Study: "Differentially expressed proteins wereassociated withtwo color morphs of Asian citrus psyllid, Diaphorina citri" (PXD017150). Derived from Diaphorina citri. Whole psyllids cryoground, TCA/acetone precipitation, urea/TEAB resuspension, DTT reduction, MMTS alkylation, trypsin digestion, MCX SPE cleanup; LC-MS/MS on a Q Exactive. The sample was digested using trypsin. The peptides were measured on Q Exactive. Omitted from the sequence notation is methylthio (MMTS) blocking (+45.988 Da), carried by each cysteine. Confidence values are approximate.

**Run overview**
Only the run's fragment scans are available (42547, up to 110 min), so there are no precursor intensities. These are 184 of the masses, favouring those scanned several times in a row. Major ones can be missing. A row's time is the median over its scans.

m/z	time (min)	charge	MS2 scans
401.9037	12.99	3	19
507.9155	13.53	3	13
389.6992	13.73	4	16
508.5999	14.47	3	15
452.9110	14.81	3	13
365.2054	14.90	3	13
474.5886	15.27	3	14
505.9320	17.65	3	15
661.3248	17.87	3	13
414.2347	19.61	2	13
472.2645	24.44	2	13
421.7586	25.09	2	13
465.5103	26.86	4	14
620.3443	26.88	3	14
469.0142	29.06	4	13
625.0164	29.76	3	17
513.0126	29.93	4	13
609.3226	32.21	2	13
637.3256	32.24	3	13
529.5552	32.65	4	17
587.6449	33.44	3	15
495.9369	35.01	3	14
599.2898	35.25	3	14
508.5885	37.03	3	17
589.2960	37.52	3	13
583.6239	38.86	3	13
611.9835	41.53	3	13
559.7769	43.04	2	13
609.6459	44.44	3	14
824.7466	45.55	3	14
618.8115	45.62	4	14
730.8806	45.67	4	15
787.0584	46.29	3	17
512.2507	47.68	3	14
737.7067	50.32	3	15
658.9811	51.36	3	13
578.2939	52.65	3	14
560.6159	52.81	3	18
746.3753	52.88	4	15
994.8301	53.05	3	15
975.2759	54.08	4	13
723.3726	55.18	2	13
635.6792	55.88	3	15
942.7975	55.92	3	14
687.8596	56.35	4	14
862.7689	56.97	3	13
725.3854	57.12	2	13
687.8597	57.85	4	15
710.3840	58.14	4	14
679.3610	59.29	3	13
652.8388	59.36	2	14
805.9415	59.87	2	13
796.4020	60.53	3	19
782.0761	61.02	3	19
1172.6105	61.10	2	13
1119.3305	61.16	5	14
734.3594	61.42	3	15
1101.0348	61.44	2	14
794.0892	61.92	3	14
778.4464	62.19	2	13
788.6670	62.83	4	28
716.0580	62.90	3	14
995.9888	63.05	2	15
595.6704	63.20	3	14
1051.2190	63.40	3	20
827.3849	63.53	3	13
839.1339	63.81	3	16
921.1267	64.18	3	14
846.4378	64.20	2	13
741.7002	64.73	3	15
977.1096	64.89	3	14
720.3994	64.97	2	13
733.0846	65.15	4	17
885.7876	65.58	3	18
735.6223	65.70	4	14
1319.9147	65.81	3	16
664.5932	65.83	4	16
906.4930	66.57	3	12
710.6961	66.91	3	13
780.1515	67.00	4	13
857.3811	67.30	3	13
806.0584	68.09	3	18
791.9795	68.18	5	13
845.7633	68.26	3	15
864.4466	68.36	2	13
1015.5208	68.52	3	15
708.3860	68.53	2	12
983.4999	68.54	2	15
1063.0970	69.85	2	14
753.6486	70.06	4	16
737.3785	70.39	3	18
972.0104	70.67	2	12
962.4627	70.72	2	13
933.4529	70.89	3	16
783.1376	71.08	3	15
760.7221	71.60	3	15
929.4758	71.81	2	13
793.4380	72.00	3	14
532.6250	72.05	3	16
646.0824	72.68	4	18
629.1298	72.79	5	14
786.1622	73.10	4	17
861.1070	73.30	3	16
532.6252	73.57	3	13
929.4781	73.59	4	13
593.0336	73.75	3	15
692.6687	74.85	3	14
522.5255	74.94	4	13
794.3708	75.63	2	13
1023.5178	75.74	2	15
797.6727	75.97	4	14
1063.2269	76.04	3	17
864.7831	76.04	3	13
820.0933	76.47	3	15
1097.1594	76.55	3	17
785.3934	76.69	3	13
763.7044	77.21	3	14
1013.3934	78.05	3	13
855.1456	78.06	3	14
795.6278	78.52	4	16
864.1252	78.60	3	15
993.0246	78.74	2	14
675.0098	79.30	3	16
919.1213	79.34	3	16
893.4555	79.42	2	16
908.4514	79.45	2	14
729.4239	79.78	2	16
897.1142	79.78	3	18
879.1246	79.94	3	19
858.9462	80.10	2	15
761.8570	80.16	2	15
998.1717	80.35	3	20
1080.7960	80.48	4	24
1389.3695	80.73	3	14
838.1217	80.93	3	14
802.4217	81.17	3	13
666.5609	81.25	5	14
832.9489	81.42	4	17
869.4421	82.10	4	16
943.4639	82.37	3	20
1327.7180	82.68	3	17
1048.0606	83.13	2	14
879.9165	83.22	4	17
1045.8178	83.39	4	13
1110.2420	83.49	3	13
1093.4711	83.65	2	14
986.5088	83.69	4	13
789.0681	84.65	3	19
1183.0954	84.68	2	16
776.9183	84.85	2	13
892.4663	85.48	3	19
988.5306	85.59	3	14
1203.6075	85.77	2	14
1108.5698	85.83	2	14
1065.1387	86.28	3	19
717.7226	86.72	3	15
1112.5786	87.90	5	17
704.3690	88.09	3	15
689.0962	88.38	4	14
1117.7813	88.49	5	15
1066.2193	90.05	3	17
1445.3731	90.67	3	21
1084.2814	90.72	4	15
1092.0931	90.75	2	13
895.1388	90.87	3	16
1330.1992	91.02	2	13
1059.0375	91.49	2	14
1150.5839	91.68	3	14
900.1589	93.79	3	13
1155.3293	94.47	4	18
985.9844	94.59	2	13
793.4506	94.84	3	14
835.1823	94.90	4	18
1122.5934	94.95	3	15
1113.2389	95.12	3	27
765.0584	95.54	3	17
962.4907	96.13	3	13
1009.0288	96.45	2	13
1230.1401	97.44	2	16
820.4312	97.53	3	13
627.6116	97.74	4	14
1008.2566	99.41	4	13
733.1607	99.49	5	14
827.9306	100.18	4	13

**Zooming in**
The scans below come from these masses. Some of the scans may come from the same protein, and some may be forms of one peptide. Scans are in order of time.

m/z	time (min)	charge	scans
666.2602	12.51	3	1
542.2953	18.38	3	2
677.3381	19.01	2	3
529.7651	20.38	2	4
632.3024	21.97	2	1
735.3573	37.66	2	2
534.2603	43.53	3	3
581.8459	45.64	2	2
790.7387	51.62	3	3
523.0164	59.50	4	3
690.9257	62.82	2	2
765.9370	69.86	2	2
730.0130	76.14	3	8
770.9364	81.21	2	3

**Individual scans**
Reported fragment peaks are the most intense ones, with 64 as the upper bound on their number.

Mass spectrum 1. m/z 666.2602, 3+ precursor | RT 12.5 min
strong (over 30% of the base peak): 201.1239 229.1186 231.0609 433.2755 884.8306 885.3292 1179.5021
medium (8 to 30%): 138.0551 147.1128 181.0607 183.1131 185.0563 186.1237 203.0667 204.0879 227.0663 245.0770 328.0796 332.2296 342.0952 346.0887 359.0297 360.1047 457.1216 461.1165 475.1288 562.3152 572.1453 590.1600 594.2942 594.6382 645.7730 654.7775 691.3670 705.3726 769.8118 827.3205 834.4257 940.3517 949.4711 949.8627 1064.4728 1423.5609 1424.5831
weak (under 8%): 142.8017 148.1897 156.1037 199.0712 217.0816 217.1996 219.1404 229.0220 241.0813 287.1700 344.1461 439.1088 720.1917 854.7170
Ions assigned: 147.1128 y_1 | 332.2296 y_3 | 433.2755 y_4 | 562.3152 y_5 | 691.3670 y_6 | 834.4257 y_7 | 1064.4728 y_9 | 1179.5021 y_10 | 654.7775 y_11^2 | 1423.5609 y_12 | 769.8118 y_13^2 | 827.3205 y_14^2 | 884.8306 y_15^2 | 229.1186 b_2 | 344.1461 b_3 | 645.7730 y_11-H2O^2 | 940.3517 y_16-H2O^2 | 201.1239 a_2 | 186.1237 int(GK) | 203.0667 int(DD-CO) | 217.0816 int(ED-CO) | 227.0663 int(ED-H2O) | 231.0609 int(DD) | 245.0770 int(ED) | 287.1700 int(TGK) | 342.0952 int(EDD-H2O) | 346.0887 int(DDD) | 360.1047 int(EDD) | 461.1165 int(DDDD) | 475.1288 int(EDDD) | 885.3292 y_15^2 M+1
Match: VEDDDDEDDDE(me)EETGKK
P(correct): 0.45
Runners-up: VEDDDDEDDDEE(me)ETGKK 0.35; none of these 0.20
Protein: Nucleolin-like (LOC108252678, A0A3Q0J2D4)

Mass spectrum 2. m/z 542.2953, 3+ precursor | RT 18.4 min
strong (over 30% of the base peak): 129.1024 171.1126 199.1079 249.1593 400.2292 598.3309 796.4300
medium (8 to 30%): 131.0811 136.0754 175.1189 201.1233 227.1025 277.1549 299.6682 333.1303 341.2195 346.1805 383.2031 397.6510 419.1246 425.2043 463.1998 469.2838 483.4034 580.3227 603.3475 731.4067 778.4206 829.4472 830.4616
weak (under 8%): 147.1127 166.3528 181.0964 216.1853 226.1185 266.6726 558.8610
Ions assigned: 175.1189 y_1 | 400.2292 y_3 | 598.3309 y_5 | 299.6682 y_5^2 | 796.4300 y_7 | 731.4067 y_13^2 | 277.1549 b_2 | 603.3475 b_5 | 829.4472 b_7 | 383.2031 y_3-NH3 | 580.3227 y_5-H2O | 778.4206 y_7-H2O | 249.1593 a_2 | 171.1126 int(PT-CO) | 181.0964 int(PT-H2O) | 199.1079 int(PT) | 226.1185 int(PQ) | 227.1025 int(PE) | 425.2043 int(PTPE) | 136.0754 imm(Y)
Match: YIKPTPEPTPTPQR
P(correct): 0.99
Runners-up: -
Protein: Proteoglycan 4 (LOC103524819, A0A3Q0INM2)

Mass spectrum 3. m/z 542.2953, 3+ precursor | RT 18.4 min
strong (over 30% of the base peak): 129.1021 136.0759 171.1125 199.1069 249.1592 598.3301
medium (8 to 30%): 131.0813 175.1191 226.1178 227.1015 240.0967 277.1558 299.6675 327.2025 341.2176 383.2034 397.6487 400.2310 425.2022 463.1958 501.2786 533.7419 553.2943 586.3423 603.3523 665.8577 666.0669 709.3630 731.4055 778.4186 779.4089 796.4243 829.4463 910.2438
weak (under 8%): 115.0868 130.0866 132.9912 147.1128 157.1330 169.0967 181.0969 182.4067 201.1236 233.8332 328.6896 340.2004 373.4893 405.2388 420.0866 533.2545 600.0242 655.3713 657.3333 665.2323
The same precursor as scan 2 and at about the same time. The peaks in common include scan 2's b_5, b_7, y_1, y_3, y_5, y_5^2, y_7 and y_13^2.
Ions assigned: 175.1191 y_1 | 400.2310 y_3 | 501.2786 y_4 | 598.3301 y_5 | 299.6675 y_5^2 | 796.4243 y_7 | 731.4055 y_13^2 | 277.1558 b_2 | 603.3523 b_5 | 829.4463 b_7 | 383.2034 y_3-NH3 | 778.4186 y_7-H2O | 779.4089 y_7-NH3 | 553.2943 y_10-H2O^2 | 665.8577 y_12-H2O^2 | 249.1592 a_2 | 171.1125 int(PT-CO) | 181.0969 int(PT-H2O) | 199.1069 int(PT) | 226.1178 int(PQ) | 227.1015 int(PE) | 327.2025 int(KPT) | 425.2022 int(PTPE) | 136.0759 imm(Y)
Match: YIKPTPEPTPTPQR
P(correct): 0.99
Runners-up: -
Protein: Proteoglycan 4 (LOC103524819, A0A3Q0INM2)

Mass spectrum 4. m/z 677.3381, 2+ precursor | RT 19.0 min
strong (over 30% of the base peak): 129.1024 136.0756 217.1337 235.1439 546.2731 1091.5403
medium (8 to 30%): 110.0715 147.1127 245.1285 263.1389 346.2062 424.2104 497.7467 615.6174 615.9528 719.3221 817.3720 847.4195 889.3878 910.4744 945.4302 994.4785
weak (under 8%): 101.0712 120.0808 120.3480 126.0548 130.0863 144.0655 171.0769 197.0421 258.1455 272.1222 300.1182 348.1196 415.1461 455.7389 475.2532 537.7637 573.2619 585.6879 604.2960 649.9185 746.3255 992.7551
Ions assigned: 147.1127 y_1 | 346.2062 y_3 | 475.2532 y_4 | 604.2960 y_5 | 719.3221 y_6 | 847.4195 y_7 | 424.2104 y_7^2 | 994.4785 y_8 | 497.7467 y_8^2 | 1091.5403 y_9 | 546.2731 y_9^2 | 263.1389 b_2 | 129.1024 y_1-H2O | 130.0863 y_1-NH3 | 258.1455 y_2-NH3 | 537.7637 y_9-NH3^2 | 245.1285 b_2-H2O | 235.1439 a_2 | 101.0712 imm(Q) | 120.0808 imm(F) | 136.0756 imm(Y)
Match: YVPFKDEEAQK
P(correct): 0.99
Runners-up: -
Protein: Nucleolin-like (LOC108252678, A0A3Q0J2D4)

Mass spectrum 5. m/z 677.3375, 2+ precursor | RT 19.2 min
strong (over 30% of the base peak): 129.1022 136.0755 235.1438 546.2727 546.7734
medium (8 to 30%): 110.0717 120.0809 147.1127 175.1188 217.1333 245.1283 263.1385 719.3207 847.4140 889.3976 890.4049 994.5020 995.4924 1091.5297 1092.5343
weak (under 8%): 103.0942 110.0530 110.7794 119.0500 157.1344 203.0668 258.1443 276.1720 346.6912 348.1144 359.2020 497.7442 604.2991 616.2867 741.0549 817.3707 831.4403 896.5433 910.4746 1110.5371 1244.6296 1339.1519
Same precursor as scan 4 and at about the same time. The peaks in common include that scan's b_2, y_1, y_5, y_6, y_7, y_8^2, y_9 and y_9^2.
Ions assigned: 147.1127 y_1 | 604.2991 y_5 | 719.3207 y_6 | 847.4140 y_7 | 497.7442 y_8^2 | 1091.5297 y_9 | 546.2727 y_9^2 | 263.1385 b_2 | 129.1022 y_1-H2O | 258.1443 y_2-NH3 | 245.1283 b_2-H2O | 235.1438 a_2 | 276.1720 int(FK) | 120.0809 imm(F) | 136.0755 imm(Y) | 546.7734 y_9^2 M+1
Match: YVPFKDEEAQK
P(correct): 0.99
Runners-up: -
Protein: Nucleolin-like (LOC108252678, A0A3Q0J2D4)

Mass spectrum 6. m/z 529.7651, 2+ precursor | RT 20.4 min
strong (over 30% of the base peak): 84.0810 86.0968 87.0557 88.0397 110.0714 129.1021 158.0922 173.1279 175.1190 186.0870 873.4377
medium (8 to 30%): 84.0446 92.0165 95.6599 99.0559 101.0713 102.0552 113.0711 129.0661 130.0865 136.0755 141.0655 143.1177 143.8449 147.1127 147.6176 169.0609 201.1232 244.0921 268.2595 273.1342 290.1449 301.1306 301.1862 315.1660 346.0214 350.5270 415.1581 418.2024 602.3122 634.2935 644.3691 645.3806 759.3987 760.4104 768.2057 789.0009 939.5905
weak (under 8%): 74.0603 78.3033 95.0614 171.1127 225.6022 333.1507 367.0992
Ions assigned: 175.1190 y_1 | 290.1449 y_2 | 418.2024 y_3 | 644.3691 y_5 | 759.3987 y_6 | 873.4377 y_7 | 186.0870 b_2 | 415.1581 b_4 | 169.0609 b_2-NH3 | 87.0557 a_1 | 158.0922 a_2 | 84.0446 imm(Q-NH3) | 86.0968 imm(L/I) | 88.0397 imm(D) | 101.0713 imm(Q)
Match: NANDLIQDR
P(correct): 0.99
Runners-up: -
Protein: Catalase-like (LOC103523599, A0A1S3DSG7)

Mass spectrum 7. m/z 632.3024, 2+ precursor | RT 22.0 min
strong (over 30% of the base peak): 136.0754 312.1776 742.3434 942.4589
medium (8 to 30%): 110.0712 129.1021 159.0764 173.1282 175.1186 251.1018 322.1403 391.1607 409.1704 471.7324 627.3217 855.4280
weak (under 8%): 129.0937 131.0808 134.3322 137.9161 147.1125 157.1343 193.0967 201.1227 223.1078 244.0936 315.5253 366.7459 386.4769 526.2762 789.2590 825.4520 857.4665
Ions assigned: 175.1186 y_1 | 312.1776 y_2 | 526.2762 y_4 | 627.3217 y_5 | 742.3434 y_6 | 855.4280 y_7 | 942.4589 y_8 | 471.7324 y_8^2 | 159.0764 b_2 | 322.1403 b_3 | 409.1704 b_4 | 391.1607 b_4-H2O | 131.0808 a_2 | 173.1282 int(SI-CO) | 201.1227 int(SI) | 223.1078 int(YS-CO) | 251.1018 int(YS) | 110.0712 imm(H) | 136.0754 imm(Y)
Match: TGYSIDTVDHR
P(correct): 0.99
Runners-up: -
Protein: Proteoglycan 4 (LOC103524819, A0A3Q0INM2)

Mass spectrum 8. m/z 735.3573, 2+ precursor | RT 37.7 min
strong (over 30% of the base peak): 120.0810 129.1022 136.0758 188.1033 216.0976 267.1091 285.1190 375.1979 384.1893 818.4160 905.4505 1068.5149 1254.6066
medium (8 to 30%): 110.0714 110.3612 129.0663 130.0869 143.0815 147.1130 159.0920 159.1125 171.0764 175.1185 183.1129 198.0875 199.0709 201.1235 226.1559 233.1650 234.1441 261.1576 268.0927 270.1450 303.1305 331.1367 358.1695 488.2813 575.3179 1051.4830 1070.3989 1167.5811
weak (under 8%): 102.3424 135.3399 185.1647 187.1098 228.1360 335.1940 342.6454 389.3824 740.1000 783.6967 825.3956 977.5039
Ions assigned: 147.1130 y_1 | 261.1576 y_2 | 375.1979 y_3 | 488.2813 y_4 | 575.3179 y_5 | 818.4160 y_7 | 905.4505 y_8 | 1068.5149 y_9 | 1167.5811 y_10 | 1254.6066 y_11 | 216.0976 b_2 | 303.1305 b_3 | 129.1022 y_1-H2O | 130.0869 y_1-NH3 | 358.1695 y_3-NH3 | 1051.4830 y_9-NH3 | 198.0875 b_2-H2O | 199.0709 b_2-NH3 | 285.1190 b_3-H2O | 384.1893 b_4-H2O | 188.1033 a_2 | 159.1125 int(SV-CO) | 183.1129 int(SI-H2O) | 187.1098 int(SV) | 201.1235 int(SI) | 228.1360 int(IN) | 136.0758 imm(Y) | 159.0920 imm(W)
Match: NTSVYSGWSINNK
P(correct): 0.99
Runners-up: -
Protein: Nucleolin-like (LOC108252678, A0A3Q0J2D4)

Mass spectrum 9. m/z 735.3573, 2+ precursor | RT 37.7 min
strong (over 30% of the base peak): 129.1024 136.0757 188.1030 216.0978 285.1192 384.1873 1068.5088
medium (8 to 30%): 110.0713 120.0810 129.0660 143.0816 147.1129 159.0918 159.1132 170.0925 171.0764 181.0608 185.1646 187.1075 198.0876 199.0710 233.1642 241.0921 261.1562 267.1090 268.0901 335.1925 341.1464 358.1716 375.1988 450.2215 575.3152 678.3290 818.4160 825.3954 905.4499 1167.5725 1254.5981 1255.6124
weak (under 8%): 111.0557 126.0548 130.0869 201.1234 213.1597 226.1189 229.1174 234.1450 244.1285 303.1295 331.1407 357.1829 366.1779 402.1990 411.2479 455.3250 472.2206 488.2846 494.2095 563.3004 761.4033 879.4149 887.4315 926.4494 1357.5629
The same precursor as scan 8 and at about the same time. Shared peaks include scan 8's y_3, y_4, y_5, y_7, y_8, y_9, y_10 and y_11.
Ions assigned: 147.1129 y_1 | 261.1562 y_2 | 375.1988 y_3 | 488.2846 y_4 | 575.3152 y_5 | 761.4033 y_6 | 818.4160 y_7 | 905.4499 y_8 | 1068.5088 y_9 | 1167.5725 y_10 | 1254.5981 y_11 | 678.3290 y_12^2 | 216.0978 b_2 | 303.1295 b_3 | 402.1990 b_4 | 129.1024 y_1-H2O | 130.0869 y_1-NH3 | 244.1285 y_2-NH3 | 358.1716 y_3-NH3 | 887.4315 y_8-H2O | 198.0876 b_2-H2O | 199.0710 b_2-NH3 | 285.1192 b_3-H2O | 384.1873 b_4-H2O | 188.1030 a_2 | 159.1132 int(SV-CO) | 187.1075 int(SV) | 201.1234 int(SI) | 331.1407 int(SGW) | 136.0757 imm(Y) | 159.0918 imm(W)
Match: NTSVYSGWSINNK
P(correct): 0.99
Runners-up: -
Protein: Nucleolin-like (LOC108252678, A0A3Q0J2D4)

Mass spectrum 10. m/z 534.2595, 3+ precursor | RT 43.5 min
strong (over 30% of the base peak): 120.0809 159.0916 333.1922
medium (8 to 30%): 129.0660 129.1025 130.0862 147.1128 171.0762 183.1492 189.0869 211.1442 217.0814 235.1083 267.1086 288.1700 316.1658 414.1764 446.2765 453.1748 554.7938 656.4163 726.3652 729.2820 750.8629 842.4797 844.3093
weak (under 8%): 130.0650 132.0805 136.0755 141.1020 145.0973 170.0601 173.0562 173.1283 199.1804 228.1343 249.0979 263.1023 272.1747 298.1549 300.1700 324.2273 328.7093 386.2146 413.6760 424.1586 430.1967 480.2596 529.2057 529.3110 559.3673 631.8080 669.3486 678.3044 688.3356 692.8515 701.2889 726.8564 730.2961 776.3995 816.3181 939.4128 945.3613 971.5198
Ions assigned: 147.1128 y_1 | 333.1922 y_2 | 446.2765 y_3 | 559.3673 y_4 | 656.4163 y_5 | 328.7093 y_5^2 | 842.4797 y_7 | 971.5198 y_8 | 554.7938 y_9^2 | 692.8515 y_11^2 | 217.0814 b_2 | 816.3181 b_7 | 945.3613 b_8 | 129.1025 y_1-H2O | 130.0862 y_1-NH3 | 316.1658 y_2-NH3 | 189.0869 a_2 | 183.1492 int(PI-CO) | 211.1442 int(PI) | 235.1083 int(DF-CO) | 249.0979 int(EH-H2O) | 263.1023 int(DF) | 267.1086 int(EH) | 272.1747 int(IW-CO) | 300.1700 int(IW) | 324.2273 int(PII) | 414.1764 int(FEH) | 453.1748 int(EHEG) | 529.2057 int(DFEH) | 120.0809 imm(F) | 159.0916 imm(W)
Match: TDFEHEGEPIIWK
P(correct): 0.99
Runners-up: -
Protein: Nucleolin-like (LOC108252678, A0A3Q0J2D4)

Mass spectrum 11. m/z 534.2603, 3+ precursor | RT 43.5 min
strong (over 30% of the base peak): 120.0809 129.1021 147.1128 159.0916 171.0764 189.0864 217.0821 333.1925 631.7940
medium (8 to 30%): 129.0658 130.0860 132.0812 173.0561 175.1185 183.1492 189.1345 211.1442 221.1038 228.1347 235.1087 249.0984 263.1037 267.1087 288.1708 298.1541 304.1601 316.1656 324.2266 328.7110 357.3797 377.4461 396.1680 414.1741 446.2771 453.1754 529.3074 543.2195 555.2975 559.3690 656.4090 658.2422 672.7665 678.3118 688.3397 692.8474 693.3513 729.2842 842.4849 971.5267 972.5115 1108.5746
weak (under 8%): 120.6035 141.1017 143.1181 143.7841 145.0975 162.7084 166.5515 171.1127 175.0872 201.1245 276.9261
The same precursor as scan 10 and at about the same time. The peaks in common include scan 10's y_2, y_3, y_4, y_5, y_5^2, y_7, y_8 and y_11^2.
Ions assigned: 147.1128 y_1 | 333.1925 y_2 | 446.2771 y_3 | 559.3690 y_4 | 656.4090 y_5 | 328.7110 y_5^2 | 842.4849 y_7 | 971.5267 y_8 | 1108.5746 y_9 | 692.8474 y_11^2 | 217.0821 b_2 | 129.1021 y_1-H2O | 130.0860 y_1-NH3 | 316.1656 y_2-NH3 | 189.0864 a_2 | 183.1492 int(PI-CO) | 211.1442 int(PI) | 235.1087 int(DF-CO) | 249.0984 int(EH-H2O) | 263.1037 int(DF) | 267.1087 int(EH) | 324.2266 int(PII) | 453.1754 int(EHEG) | 543.2195 int(FEHE) | 120.0809 imm(F) | 159.0916 imm(W) | 693.3513 y_11^2 M+1
Match: TDFEHEGEPIIWK
P(correct): 0.99
Runners-up: -
Protein: Nucleolin-like (LOC108252678, A0A3Q0J2D4)

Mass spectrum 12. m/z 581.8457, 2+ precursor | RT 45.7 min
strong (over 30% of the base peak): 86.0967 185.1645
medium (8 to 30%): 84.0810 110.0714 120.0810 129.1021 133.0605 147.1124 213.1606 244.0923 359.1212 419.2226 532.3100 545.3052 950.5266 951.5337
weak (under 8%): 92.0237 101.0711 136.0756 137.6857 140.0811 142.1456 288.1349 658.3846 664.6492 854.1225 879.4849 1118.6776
Ions assigned: none
Match: not identified

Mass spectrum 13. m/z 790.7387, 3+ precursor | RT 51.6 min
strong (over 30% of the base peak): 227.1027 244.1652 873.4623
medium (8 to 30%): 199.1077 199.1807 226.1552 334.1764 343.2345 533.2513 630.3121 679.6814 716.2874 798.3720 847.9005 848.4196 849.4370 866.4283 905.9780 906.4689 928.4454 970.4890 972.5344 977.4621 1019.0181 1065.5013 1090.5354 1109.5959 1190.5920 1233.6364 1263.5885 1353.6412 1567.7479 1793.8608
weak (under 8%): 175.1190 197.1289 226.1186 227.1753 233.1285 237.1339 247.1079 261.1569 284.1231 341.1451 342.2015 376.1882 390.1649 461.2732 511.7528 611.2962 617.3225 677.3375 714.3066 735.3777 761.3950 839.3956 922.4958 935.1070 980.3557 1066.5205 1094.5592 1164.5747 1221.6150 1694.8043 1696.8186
Ions assigned: 244.1652 y_2 | 343.2345 y_3 | 873.4623 y_9 | 972.5344 y_10 | 1109.5959 y_11 | 905.9780 y_18^2 | 970.4890 y_19^2 | 1019.0181 y_20^2 | 679.6814 y_20^3 | 334.1764 b_3 | 226.1552 y_2-H2O | 1694.8043 b_17-H2O | 284.1231 int(PEG) | 341.1451 int(PEGG) | 390.1649 int(YPE)
Match: LGYPEGGPYDVIHVGASSEVVPK
P(correct): 0.90
Runners-up: -
Protein: protein-L-isoaspartate(D-aspartate) O-methyltransferase (LOC103505939, A0A3Q0IL08)

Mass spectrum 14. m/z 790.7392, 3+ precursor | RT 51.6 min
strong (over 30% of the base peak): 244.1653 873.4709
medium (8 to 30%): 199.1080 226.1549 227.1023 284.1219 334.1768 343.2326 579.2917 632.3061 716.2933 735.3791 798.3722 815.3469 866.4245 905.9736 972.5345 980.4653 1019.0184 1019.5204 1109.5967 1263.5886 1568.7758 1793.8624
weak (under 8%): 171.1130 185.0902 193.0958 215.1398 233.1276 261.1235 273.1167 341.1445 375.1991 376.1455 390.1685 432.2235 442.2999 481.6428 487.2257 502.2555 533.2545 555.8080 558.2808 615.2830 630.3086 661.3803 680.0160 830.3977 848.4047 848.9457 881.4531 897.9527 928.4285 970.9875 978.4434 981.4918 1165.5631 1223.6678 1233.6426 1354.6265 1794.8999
Same precursor as scan 13 and at about the same time. The peaks in common include scan 13's b_3, y_2, y_3, y_9, y_10, y_11, y_18^2 and y_20^2.
Ions assigned: 244.1653 y_2 | 343.2326 y_3 | 442.2999 y_4 | 873.4709 y_9 | 972.5345 y_10 | 1109.5967 y_11 | 661.3803 y_13^2 | 848.9457 y_16^2 | 905.9736 y_18^2 | 1019.0184 y_20^2 | 171.1130 b_2 | 334.1768 b_3 | 226.1549 y_2-H2O | 284.1219 int(PEG) | 341.1445 int(PEGG) | 390.1685 int(YPE) | 1019.5204 y_20^2 M+1
Match: LGYPEGGPYDVIHVGASSEVVPK
P(correct): 0.99
Runners-up: -
Protein: protein-L-isoaspartate(D-aspartate) O-methyltransferase (LOC103505939, A0A3Q0IL08)

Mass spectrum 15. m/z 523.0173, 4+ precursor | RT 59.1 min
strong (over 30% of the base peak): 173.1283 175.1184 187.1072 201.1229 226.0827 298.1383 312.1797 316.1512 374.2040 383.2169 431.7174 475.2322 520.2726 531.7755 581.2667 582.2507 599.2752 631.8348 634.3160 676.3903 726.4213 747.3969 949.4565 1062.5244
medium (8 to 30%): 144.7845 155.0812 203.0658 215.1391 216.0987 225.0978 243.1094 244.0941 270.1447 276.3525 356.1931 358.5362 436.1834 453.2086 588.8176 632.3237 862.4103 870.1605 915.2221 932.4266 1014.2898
Ions assigned: 175.1184 y_1 | 312.1797 y_2 | 383.2169 y_3 | 520.2726 y_4 | 634.3160 y_5 | 747.3969 y_6 | 374.2040 y_6^2 | 431.7174 y_7^2 | 949.4565 y_8 | 475.2322 y_8^2 | 531.7755 y_9^2 | 631.8348 y_11^2 | 243.1094 b_2 | 356.1931 b_3 | 599.2752 b_5 | 932.4266 y_8-NH3 | 225.0978 b_2-H2O | 226.0827 b_2-NH3 | 453.2086 b_4-NH3 | 581.2667 b_5-H2O | 582.2507 b_5-NH3 | 173.1283 int(SL-CO) | 201.1229 int(SL) | 203.0658 int(DS) | 216.0987 int(NE-CO) | 244.0941 int(NE) | 298.1383 int(LDS-H2O) | 316.1512 int(LDS)
Match: QNINELDSLLSDLNHAHR
P(correct): 0.99
Runners-up: -
Protein: Proteoglycan 4 (LOC103524819, A0A3Q0INM2)

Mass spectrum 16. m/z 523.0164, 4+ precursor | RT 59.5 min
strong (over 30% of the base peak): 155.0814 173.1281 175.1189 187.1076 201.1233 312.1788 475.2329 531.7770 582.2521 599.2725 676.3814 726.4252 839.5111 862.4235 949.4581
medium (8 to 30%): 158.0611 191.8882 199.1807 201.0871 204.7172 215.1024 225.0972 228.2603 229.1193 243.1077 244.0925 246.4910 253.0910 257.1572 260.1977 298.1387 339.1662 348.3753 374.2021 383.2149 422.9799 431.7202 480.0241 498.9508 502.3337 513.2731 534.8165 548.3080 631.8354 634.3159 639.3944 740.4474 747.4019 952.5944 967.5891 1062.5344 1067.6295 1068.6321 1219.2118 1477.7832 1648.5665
Same precursor as scan 15 and at about the same time. Recurring here: scan 15's y_5, y_6, y_6^2, y_7^2, y_8, y_8^2, y_9^2 and y_11^2.
Ions assigned: 175.1189 y_1 | 312.1788 y_2 | 383.2149 y_3 | 634.3159 y_5 | 747.4019 y_6 | 374.2021 y_6^2 | 862.4235 y_7 | 431.7202 y_7^2 | 949.4581 y_8 | 475.2329 y_8^2 | 1062.5344 y_9 | 531.7770 y_9^2 | 631.8354 y_11^2 | 243.1077 b_2 | 599.2725 b_5 | 225.0972 b_2-H2O | 339.1662 b_3-NH3 | 582.2521 b_5-NH3 | 173.1281 int(SL-CO) | 201.1233 int(SL) | 229.1193 int(LD) | 244.0925 int(NE)
Match: QNINELDSLLSDLNHAHR
P(correct): 0.99
Runners-up: -
Protein: Proteoglycan 4 (LOC103524819, A0A3Q0INM2)

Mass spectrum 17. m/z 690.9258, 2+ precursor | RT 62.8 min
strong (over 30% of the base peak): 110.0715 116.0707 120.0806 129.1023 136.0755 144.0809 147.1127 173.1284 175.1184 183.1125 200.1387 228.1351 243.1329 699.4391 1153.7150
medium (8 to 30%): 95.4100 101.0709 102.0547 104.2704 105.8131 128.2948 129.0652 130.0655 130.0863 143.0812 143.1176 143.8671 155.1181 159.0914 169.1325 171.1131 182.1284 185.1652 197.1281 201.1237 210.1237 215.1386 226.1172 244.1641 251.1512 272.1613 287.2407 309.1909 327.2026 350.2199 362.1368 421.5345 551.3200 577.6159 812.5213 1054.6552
Ions assigned: 147.1127 y_1 | 699.4391 y_7 | 350.2199 y_7^2 | 812.5213 y_8 | 1054.6552 y_10 | 1153.7150 y_11 | 228.1351 b_2 | 327.2026 b_3 | 129.1023 y_1-H2O | 130.0863 y_1-NH3 | 210.1237 b_2-H2O | 309.1909 b_3-H2O | 551.3200 b_5-H2O | 101.0709 a_1 | 200.1387 a_2 | 102.0547 imm(E)
Match: QVVLELPTGALLK
P(correct): 0.90
Runners-up: -
Protein: La protein homolog isoform X1 (LOC103511897, A0A1S3D726)

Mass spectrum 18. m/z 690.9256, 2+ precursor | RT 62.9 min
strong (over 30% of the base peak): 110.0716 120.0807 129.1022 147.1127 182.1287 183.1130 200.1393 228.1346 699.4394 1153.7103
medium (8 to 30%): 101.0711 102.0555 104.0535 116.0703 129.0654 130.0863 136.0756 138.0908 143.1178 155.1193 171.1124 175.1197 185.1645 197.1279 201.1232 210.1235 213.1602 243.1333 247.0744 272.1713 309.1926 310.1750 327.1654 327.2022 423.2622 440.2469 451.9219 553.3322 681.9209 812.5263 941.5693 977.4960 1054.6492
The same precursor as scan 17 and at about the same time. The peaks in common include scan 17's b_2, b_3, y_1, y_7, y_8, y_10 and y_11.
Ions assigned: 147.1127 y_1 | 699.4394 y_7 | 812.5263 y_8 | 941.5693 y_9 | 1054.6492 y_10 | 1153.7103 y_11 | 228.1346 b_2 | 327.2022 b_3 | 129.1022 y_1-H2O | 130.0863 y_1-NH3 | 210.1235 b_2-H2O | 309.1926 b_3-H2O | 310.1750 b_3-NH3 | 423.2622 b_4-NH3 | 101.0711 a_1 | 200.1393 a_2 | 681.9209 precursor-H2O^2 | 129.0654 int(GA) | 185.1645 int(VL-CO) | 213.1602 int(VL) | 243.1333 int(LE) | 327.1654 int(PTGA) | 440.2469 int(PTGAL) | 553.3322 int(PTGALL) | 102.0555 imm(E)
Match: QVVLELPTGALLK
P(correct): 0.99
Runners-up: -
Protein: La protein homolog isoform X1 (LOC103511897, A0A1S3D726)

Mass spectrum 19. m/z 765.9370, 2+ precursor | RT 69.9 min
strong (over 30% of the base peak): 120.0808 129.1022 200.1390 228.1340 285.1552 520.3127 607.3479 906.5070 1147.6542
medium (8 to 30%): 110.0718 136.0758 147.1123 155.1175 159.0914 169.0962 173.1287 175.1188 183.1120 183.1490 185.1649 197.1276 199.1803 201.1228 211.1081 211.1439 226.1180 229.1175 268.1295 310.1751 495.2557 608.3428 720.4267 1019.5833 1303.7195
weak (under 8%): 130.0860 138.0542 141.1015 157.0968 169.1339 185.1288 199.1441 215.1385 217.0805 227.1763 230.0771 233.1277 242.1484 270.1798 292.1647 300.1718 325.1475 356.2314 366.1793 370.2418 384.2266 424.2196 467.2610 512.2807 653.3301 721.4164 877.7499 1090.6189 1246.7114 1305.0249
Ions assigned: none
Match: unknown

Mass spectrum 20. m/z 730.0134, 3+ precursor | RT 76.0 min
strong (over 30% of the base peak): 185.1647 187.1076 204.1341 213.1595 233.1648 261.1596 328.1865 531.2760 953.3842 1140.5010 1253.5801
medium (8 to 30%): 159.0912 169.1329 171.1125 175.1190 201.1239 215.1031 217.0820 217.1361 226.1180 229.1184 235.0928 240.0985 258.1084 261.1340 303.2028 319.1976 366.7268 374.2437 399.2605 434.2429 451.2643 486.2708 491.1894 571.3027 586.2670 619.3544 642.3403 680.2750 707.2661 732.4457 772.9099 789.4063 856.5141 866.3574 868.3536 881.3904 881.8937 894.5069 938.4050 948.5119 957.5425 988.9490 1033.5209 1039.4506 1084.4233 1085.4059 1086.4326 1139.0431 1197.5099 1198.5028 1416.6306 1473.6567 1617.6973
Ions assigned: 204.1341 y_2 | 303.2028 y_3 | 434.2429 y_4 | 642.3403 y_6 | 789.4063 y_7 | 938.4050 y_8 | 1039.4506 y_9 | 1140.5010 y_10 | 1253.5801 y_11 | 1416.6306 y_12 | 1473.6567 y_13 | 881.3904 y_17^2 | 213.1595 b_2 | 328.1865 b_3 | 571.3027 b_6 | 187.1076 y_2-NH3 | 185.1647 a_2 | 201.1239 int(LD-CO) | 215.1031 int(DV) | 229.1184 int(LD) | 881.8937 y_17^2 M+1
Match: VLDVGSGSGYLTTCFAHMVGK
P(correct): 0.99
Runners-up: -
Protein: protein-L-isoaspartate(D-aspartate) O-methyltransferase (LOC103505939, A0A3Q0IL08)
Likely also present: LFLMSWCPDTAK (2+), giving 261.1596 b_2 | 319.1976 y_3 | 374.2437 b_3 | 531.2760 y_5 | 680.2750 y_6 | 866.3574 y_7 | 953.3842 y_8 | 1084.4233 y_9 | 1197.5099 y_10

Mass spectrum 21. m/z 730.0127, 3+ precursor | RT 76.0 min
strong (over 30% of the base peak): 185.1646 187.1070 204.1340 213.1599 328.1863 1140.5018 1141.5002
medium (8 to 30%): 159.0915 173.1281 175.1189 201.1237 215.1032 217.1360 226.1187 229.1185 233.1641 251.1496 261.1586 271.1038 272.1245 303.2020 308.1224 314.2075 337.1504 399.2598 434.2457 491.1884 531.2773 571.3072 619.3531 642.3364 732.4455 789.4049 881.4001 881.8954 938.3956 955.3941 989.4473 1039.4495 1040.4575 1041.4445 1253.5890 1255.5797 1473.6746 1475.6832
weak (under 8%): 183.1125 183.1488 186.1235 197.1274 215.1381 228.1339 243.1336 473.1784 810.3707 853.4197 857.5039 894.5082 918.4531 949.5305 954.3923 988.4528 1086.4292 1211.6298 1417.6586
Same precursor as scan 20 and at about the same time. The peaks in common include that scan's y_6, y_7, y_8, y_9, y_10, y_11, y_13 and y_17^2.
Ions assigned: 204.1340 y_2 | 303.2020 y_3 | 434.2457 y_4 | 642.3364 y_6 | 789.4049 y_7 | 938.3956 y_8 | 1039.4495 y_9 | 1140.5018 y_10 | 1253.5890 y_11 | 1473.6746 y_13 | 881.4001 y_17^2 | 988.4528 y_19^2 | 213.1599 b_2 | 328.1863 b_3 | 571.3072 b_6 | 186.1235 y_2-H2O | 187.1070 y_2-NH3 | 185.1646 a_2 | 197.1274 int(LT-H2O) | 201.1237 int(LD-CO) | 215.1032 int(DV) | 215.1381 int(LT) | 229.1185 int(LD) | 272.1245 int(DVG) | 308.1224 int(SGY) | 881.8954 y_17^2 M+1 | 1040.4575 y_9 M+1 | 1141.5002 y_10 M+1
Match: VLDVGSGSGYLTTCFAHMVGK
P(correct): 0.99
Runners-up: -
Protein: protein-L-isoaspartate(D-aspartate) O-methyltransferase (LOC103505939, A0A3Q0IL08)

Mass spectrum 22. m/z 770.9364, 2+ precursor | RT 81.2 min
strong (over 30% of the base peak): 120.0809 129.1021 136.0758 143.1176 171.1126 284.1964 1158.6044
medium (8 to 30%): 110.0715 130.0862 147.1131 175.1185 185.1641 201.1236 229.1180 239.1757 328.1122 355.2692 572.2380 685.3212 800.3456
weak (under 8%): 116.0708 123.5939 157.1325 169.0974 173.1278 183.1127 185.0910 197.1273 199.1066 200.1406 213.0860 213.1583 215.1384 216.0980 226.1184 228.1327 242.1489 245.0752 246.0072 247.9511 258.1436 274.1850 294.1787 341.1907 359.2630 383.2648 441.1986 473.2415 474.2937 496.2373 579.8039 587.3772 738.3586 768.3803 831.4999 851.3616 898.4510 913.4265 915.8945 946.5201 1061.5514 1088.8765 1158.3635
Ions assigned: 147.1131 y_1 | 359.2630 y_3 | 474.2937 y_4 | 587.3772 y_5 | 831.4999 y_7 | 946.5201 y_8 | 1061.5514 y_9 | 1158.6044 y_10 | 579.8039 y_10^2 | 171.1126 b_2 | 284.1964 b_3 | 383.2648 b_4 | 129.1021 y_1-H2O | 130.0862 y_1-NH3 | 143.1176 a_2 | 355.2692 a_4 | 185.0910 int(PD-CO) | 185.1641 int(LV-CO) | 197.1273 int(VP) | 201.1236 int(DL-CO) | 213.0860 int(PD) | 213.1583 int(LV) | 229.1180 int(DL) | 328.1122 int(PDD) | 441.1986 int(PDDL) | 473.2415 int(DLMI) | 572.2380 int(PDDLM) | 685.3212 int(PDDLMI)
Match: GLLVPDDLMIDLVK
P(correct): 0.99
Runners-up: -
Protein: GTP:AMP phosphotransferase, mitochondrial (LOC103517012, A0A1S3DEP0)

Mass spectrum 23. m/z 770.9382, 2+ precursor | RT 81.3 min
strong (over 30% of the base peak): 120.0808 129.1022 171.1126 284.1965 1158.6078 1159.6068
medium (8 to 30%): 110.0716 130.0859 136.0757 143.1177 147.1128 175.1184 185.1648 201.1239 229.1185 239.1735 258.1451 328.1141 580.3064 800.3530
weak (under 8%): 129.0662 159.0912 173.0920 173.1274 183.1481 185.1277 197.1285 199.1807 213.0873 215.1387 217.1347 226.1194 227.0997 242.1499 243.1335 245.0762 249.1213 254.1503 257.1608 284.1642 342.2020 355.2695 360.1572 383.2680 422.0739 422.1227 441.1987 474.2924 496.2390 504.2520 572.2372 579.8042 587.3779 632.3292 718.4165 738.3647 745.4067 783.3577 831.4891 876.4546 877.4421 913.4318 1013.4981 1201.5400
The same precursor as scan 22 and at about the same time. Shared peaks include scan 22's b_2, b_3, b_4, y_1, y_4, y_5, y_10 and y_10^2.
Ions assigned: 147.1128 y_1 | 474.2924 y_4 | 587.3779 y_5 | 718.4165 y_6 | 1158.6078 y_10 | 579.8042 y_10^2 | 171.1126 b_2 | 284.1965 b_3 | 383.2680 b_4 | 129.1022 y_1-H2O | 130.0859 y_1-NH3 | 143.1177 a_2 | 355.2695 a_4 | 328.1141 int(PDD) | 342.2020 int(IDL) | 360.1572 int(DLM) | 441.1987 int(PDDL) | 572.2372 int(PDDLM) | 1159.6068 y_10 M+1
Match: GLLVPDDLMIDLVK
P(correct): 0.99
Runners-up: -
Protein: GTP:AMP phosphotransferase, mitochondrial (LOC103517012, A0A1S3DEP0)

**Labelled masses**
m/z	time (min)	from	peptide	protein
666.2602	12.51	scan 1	VEDDDDEDDDE(me)EETGKK (site uncertain)	Nucleolin-like (A0A3Q0J2D4)
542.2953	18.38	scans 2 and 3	YIKPTPEPTPTPQR	Proteoglycan 4 (A0A3Q0INM2)
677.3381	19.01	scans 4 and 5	YVPFKDEEAQK	Nucleolin-like (A0A3Q0J2D4)
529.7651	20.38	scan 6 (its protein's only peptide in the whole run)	NANDLIQDR	Catalase-like (A0A1S3DSG7) (rests on one peptide)
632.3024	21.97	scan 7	TGYSIDTVDHR	Proteoglycan 4 (A0A3Q0INM2)
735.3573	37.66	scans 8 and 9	NTSVYSGWSINNK	Nucleolin-like (A0A3Q0J2D4)
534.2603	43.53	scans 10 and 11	TDFEHEGEPIIWK	Nucleolin-like (A0A3Q0J2D4)
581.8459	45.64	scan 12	unknown	-
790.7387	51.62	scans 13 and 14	LGYPEGGPYDVIHVGASSEVVPK	protein-L-isoaspartate(D-aspartate) O-methyltransferase (A0A3Q0IL08)
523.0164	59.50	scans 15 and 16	QNINELDSLLSDLNHAHR	Proteoglycan 4 (A0A3Q0INM2)
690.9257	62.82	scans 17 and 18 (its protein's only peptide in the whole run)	QVVLELPTGALLK	La protein homolog isoform X1 (A0A1S3D726) (rests on one peptide)
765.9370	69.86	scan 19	unknown	-
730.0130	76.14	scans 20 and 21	VLDVGSGSGYLTTCFAHMVGK	protein-L-isoaspartate(D-aspartate) O-methyltransferase (A0A3Q0IL08)
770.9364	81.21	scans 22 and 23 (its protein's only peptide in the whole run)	GLLVPDDLMIDLVK	GTP:AMP phosphotransferase, mitochondrial (A0A1S3DEP0) (rests on one peptide)

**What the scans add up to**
- Scans 1, 4, 5, 8, 9, 10 and 11: 4 peptides of Nucleolin-like (LOC108252678, A0A3Q0J2D4). These scans cover residues 23-39, 124-136, 146-156 and 161-173 of its 212 residues.
- Scans 2, 3, 7, 15 and 16: 3 peptides of Proteoglycan 4 (LOC103524819, A0A3Q0INM2). These scans cover residues 114-142 and 545-558 of its 673 residues.
- Scans 13, 14, 20 and 21: 2 peptides of protein-L-isoaspartate(D-aspartate) O-methyltransferase (LOC103505939, A0A3Q0IL08). These scans cover residues 54-74 and 115-137 of its 273 residues.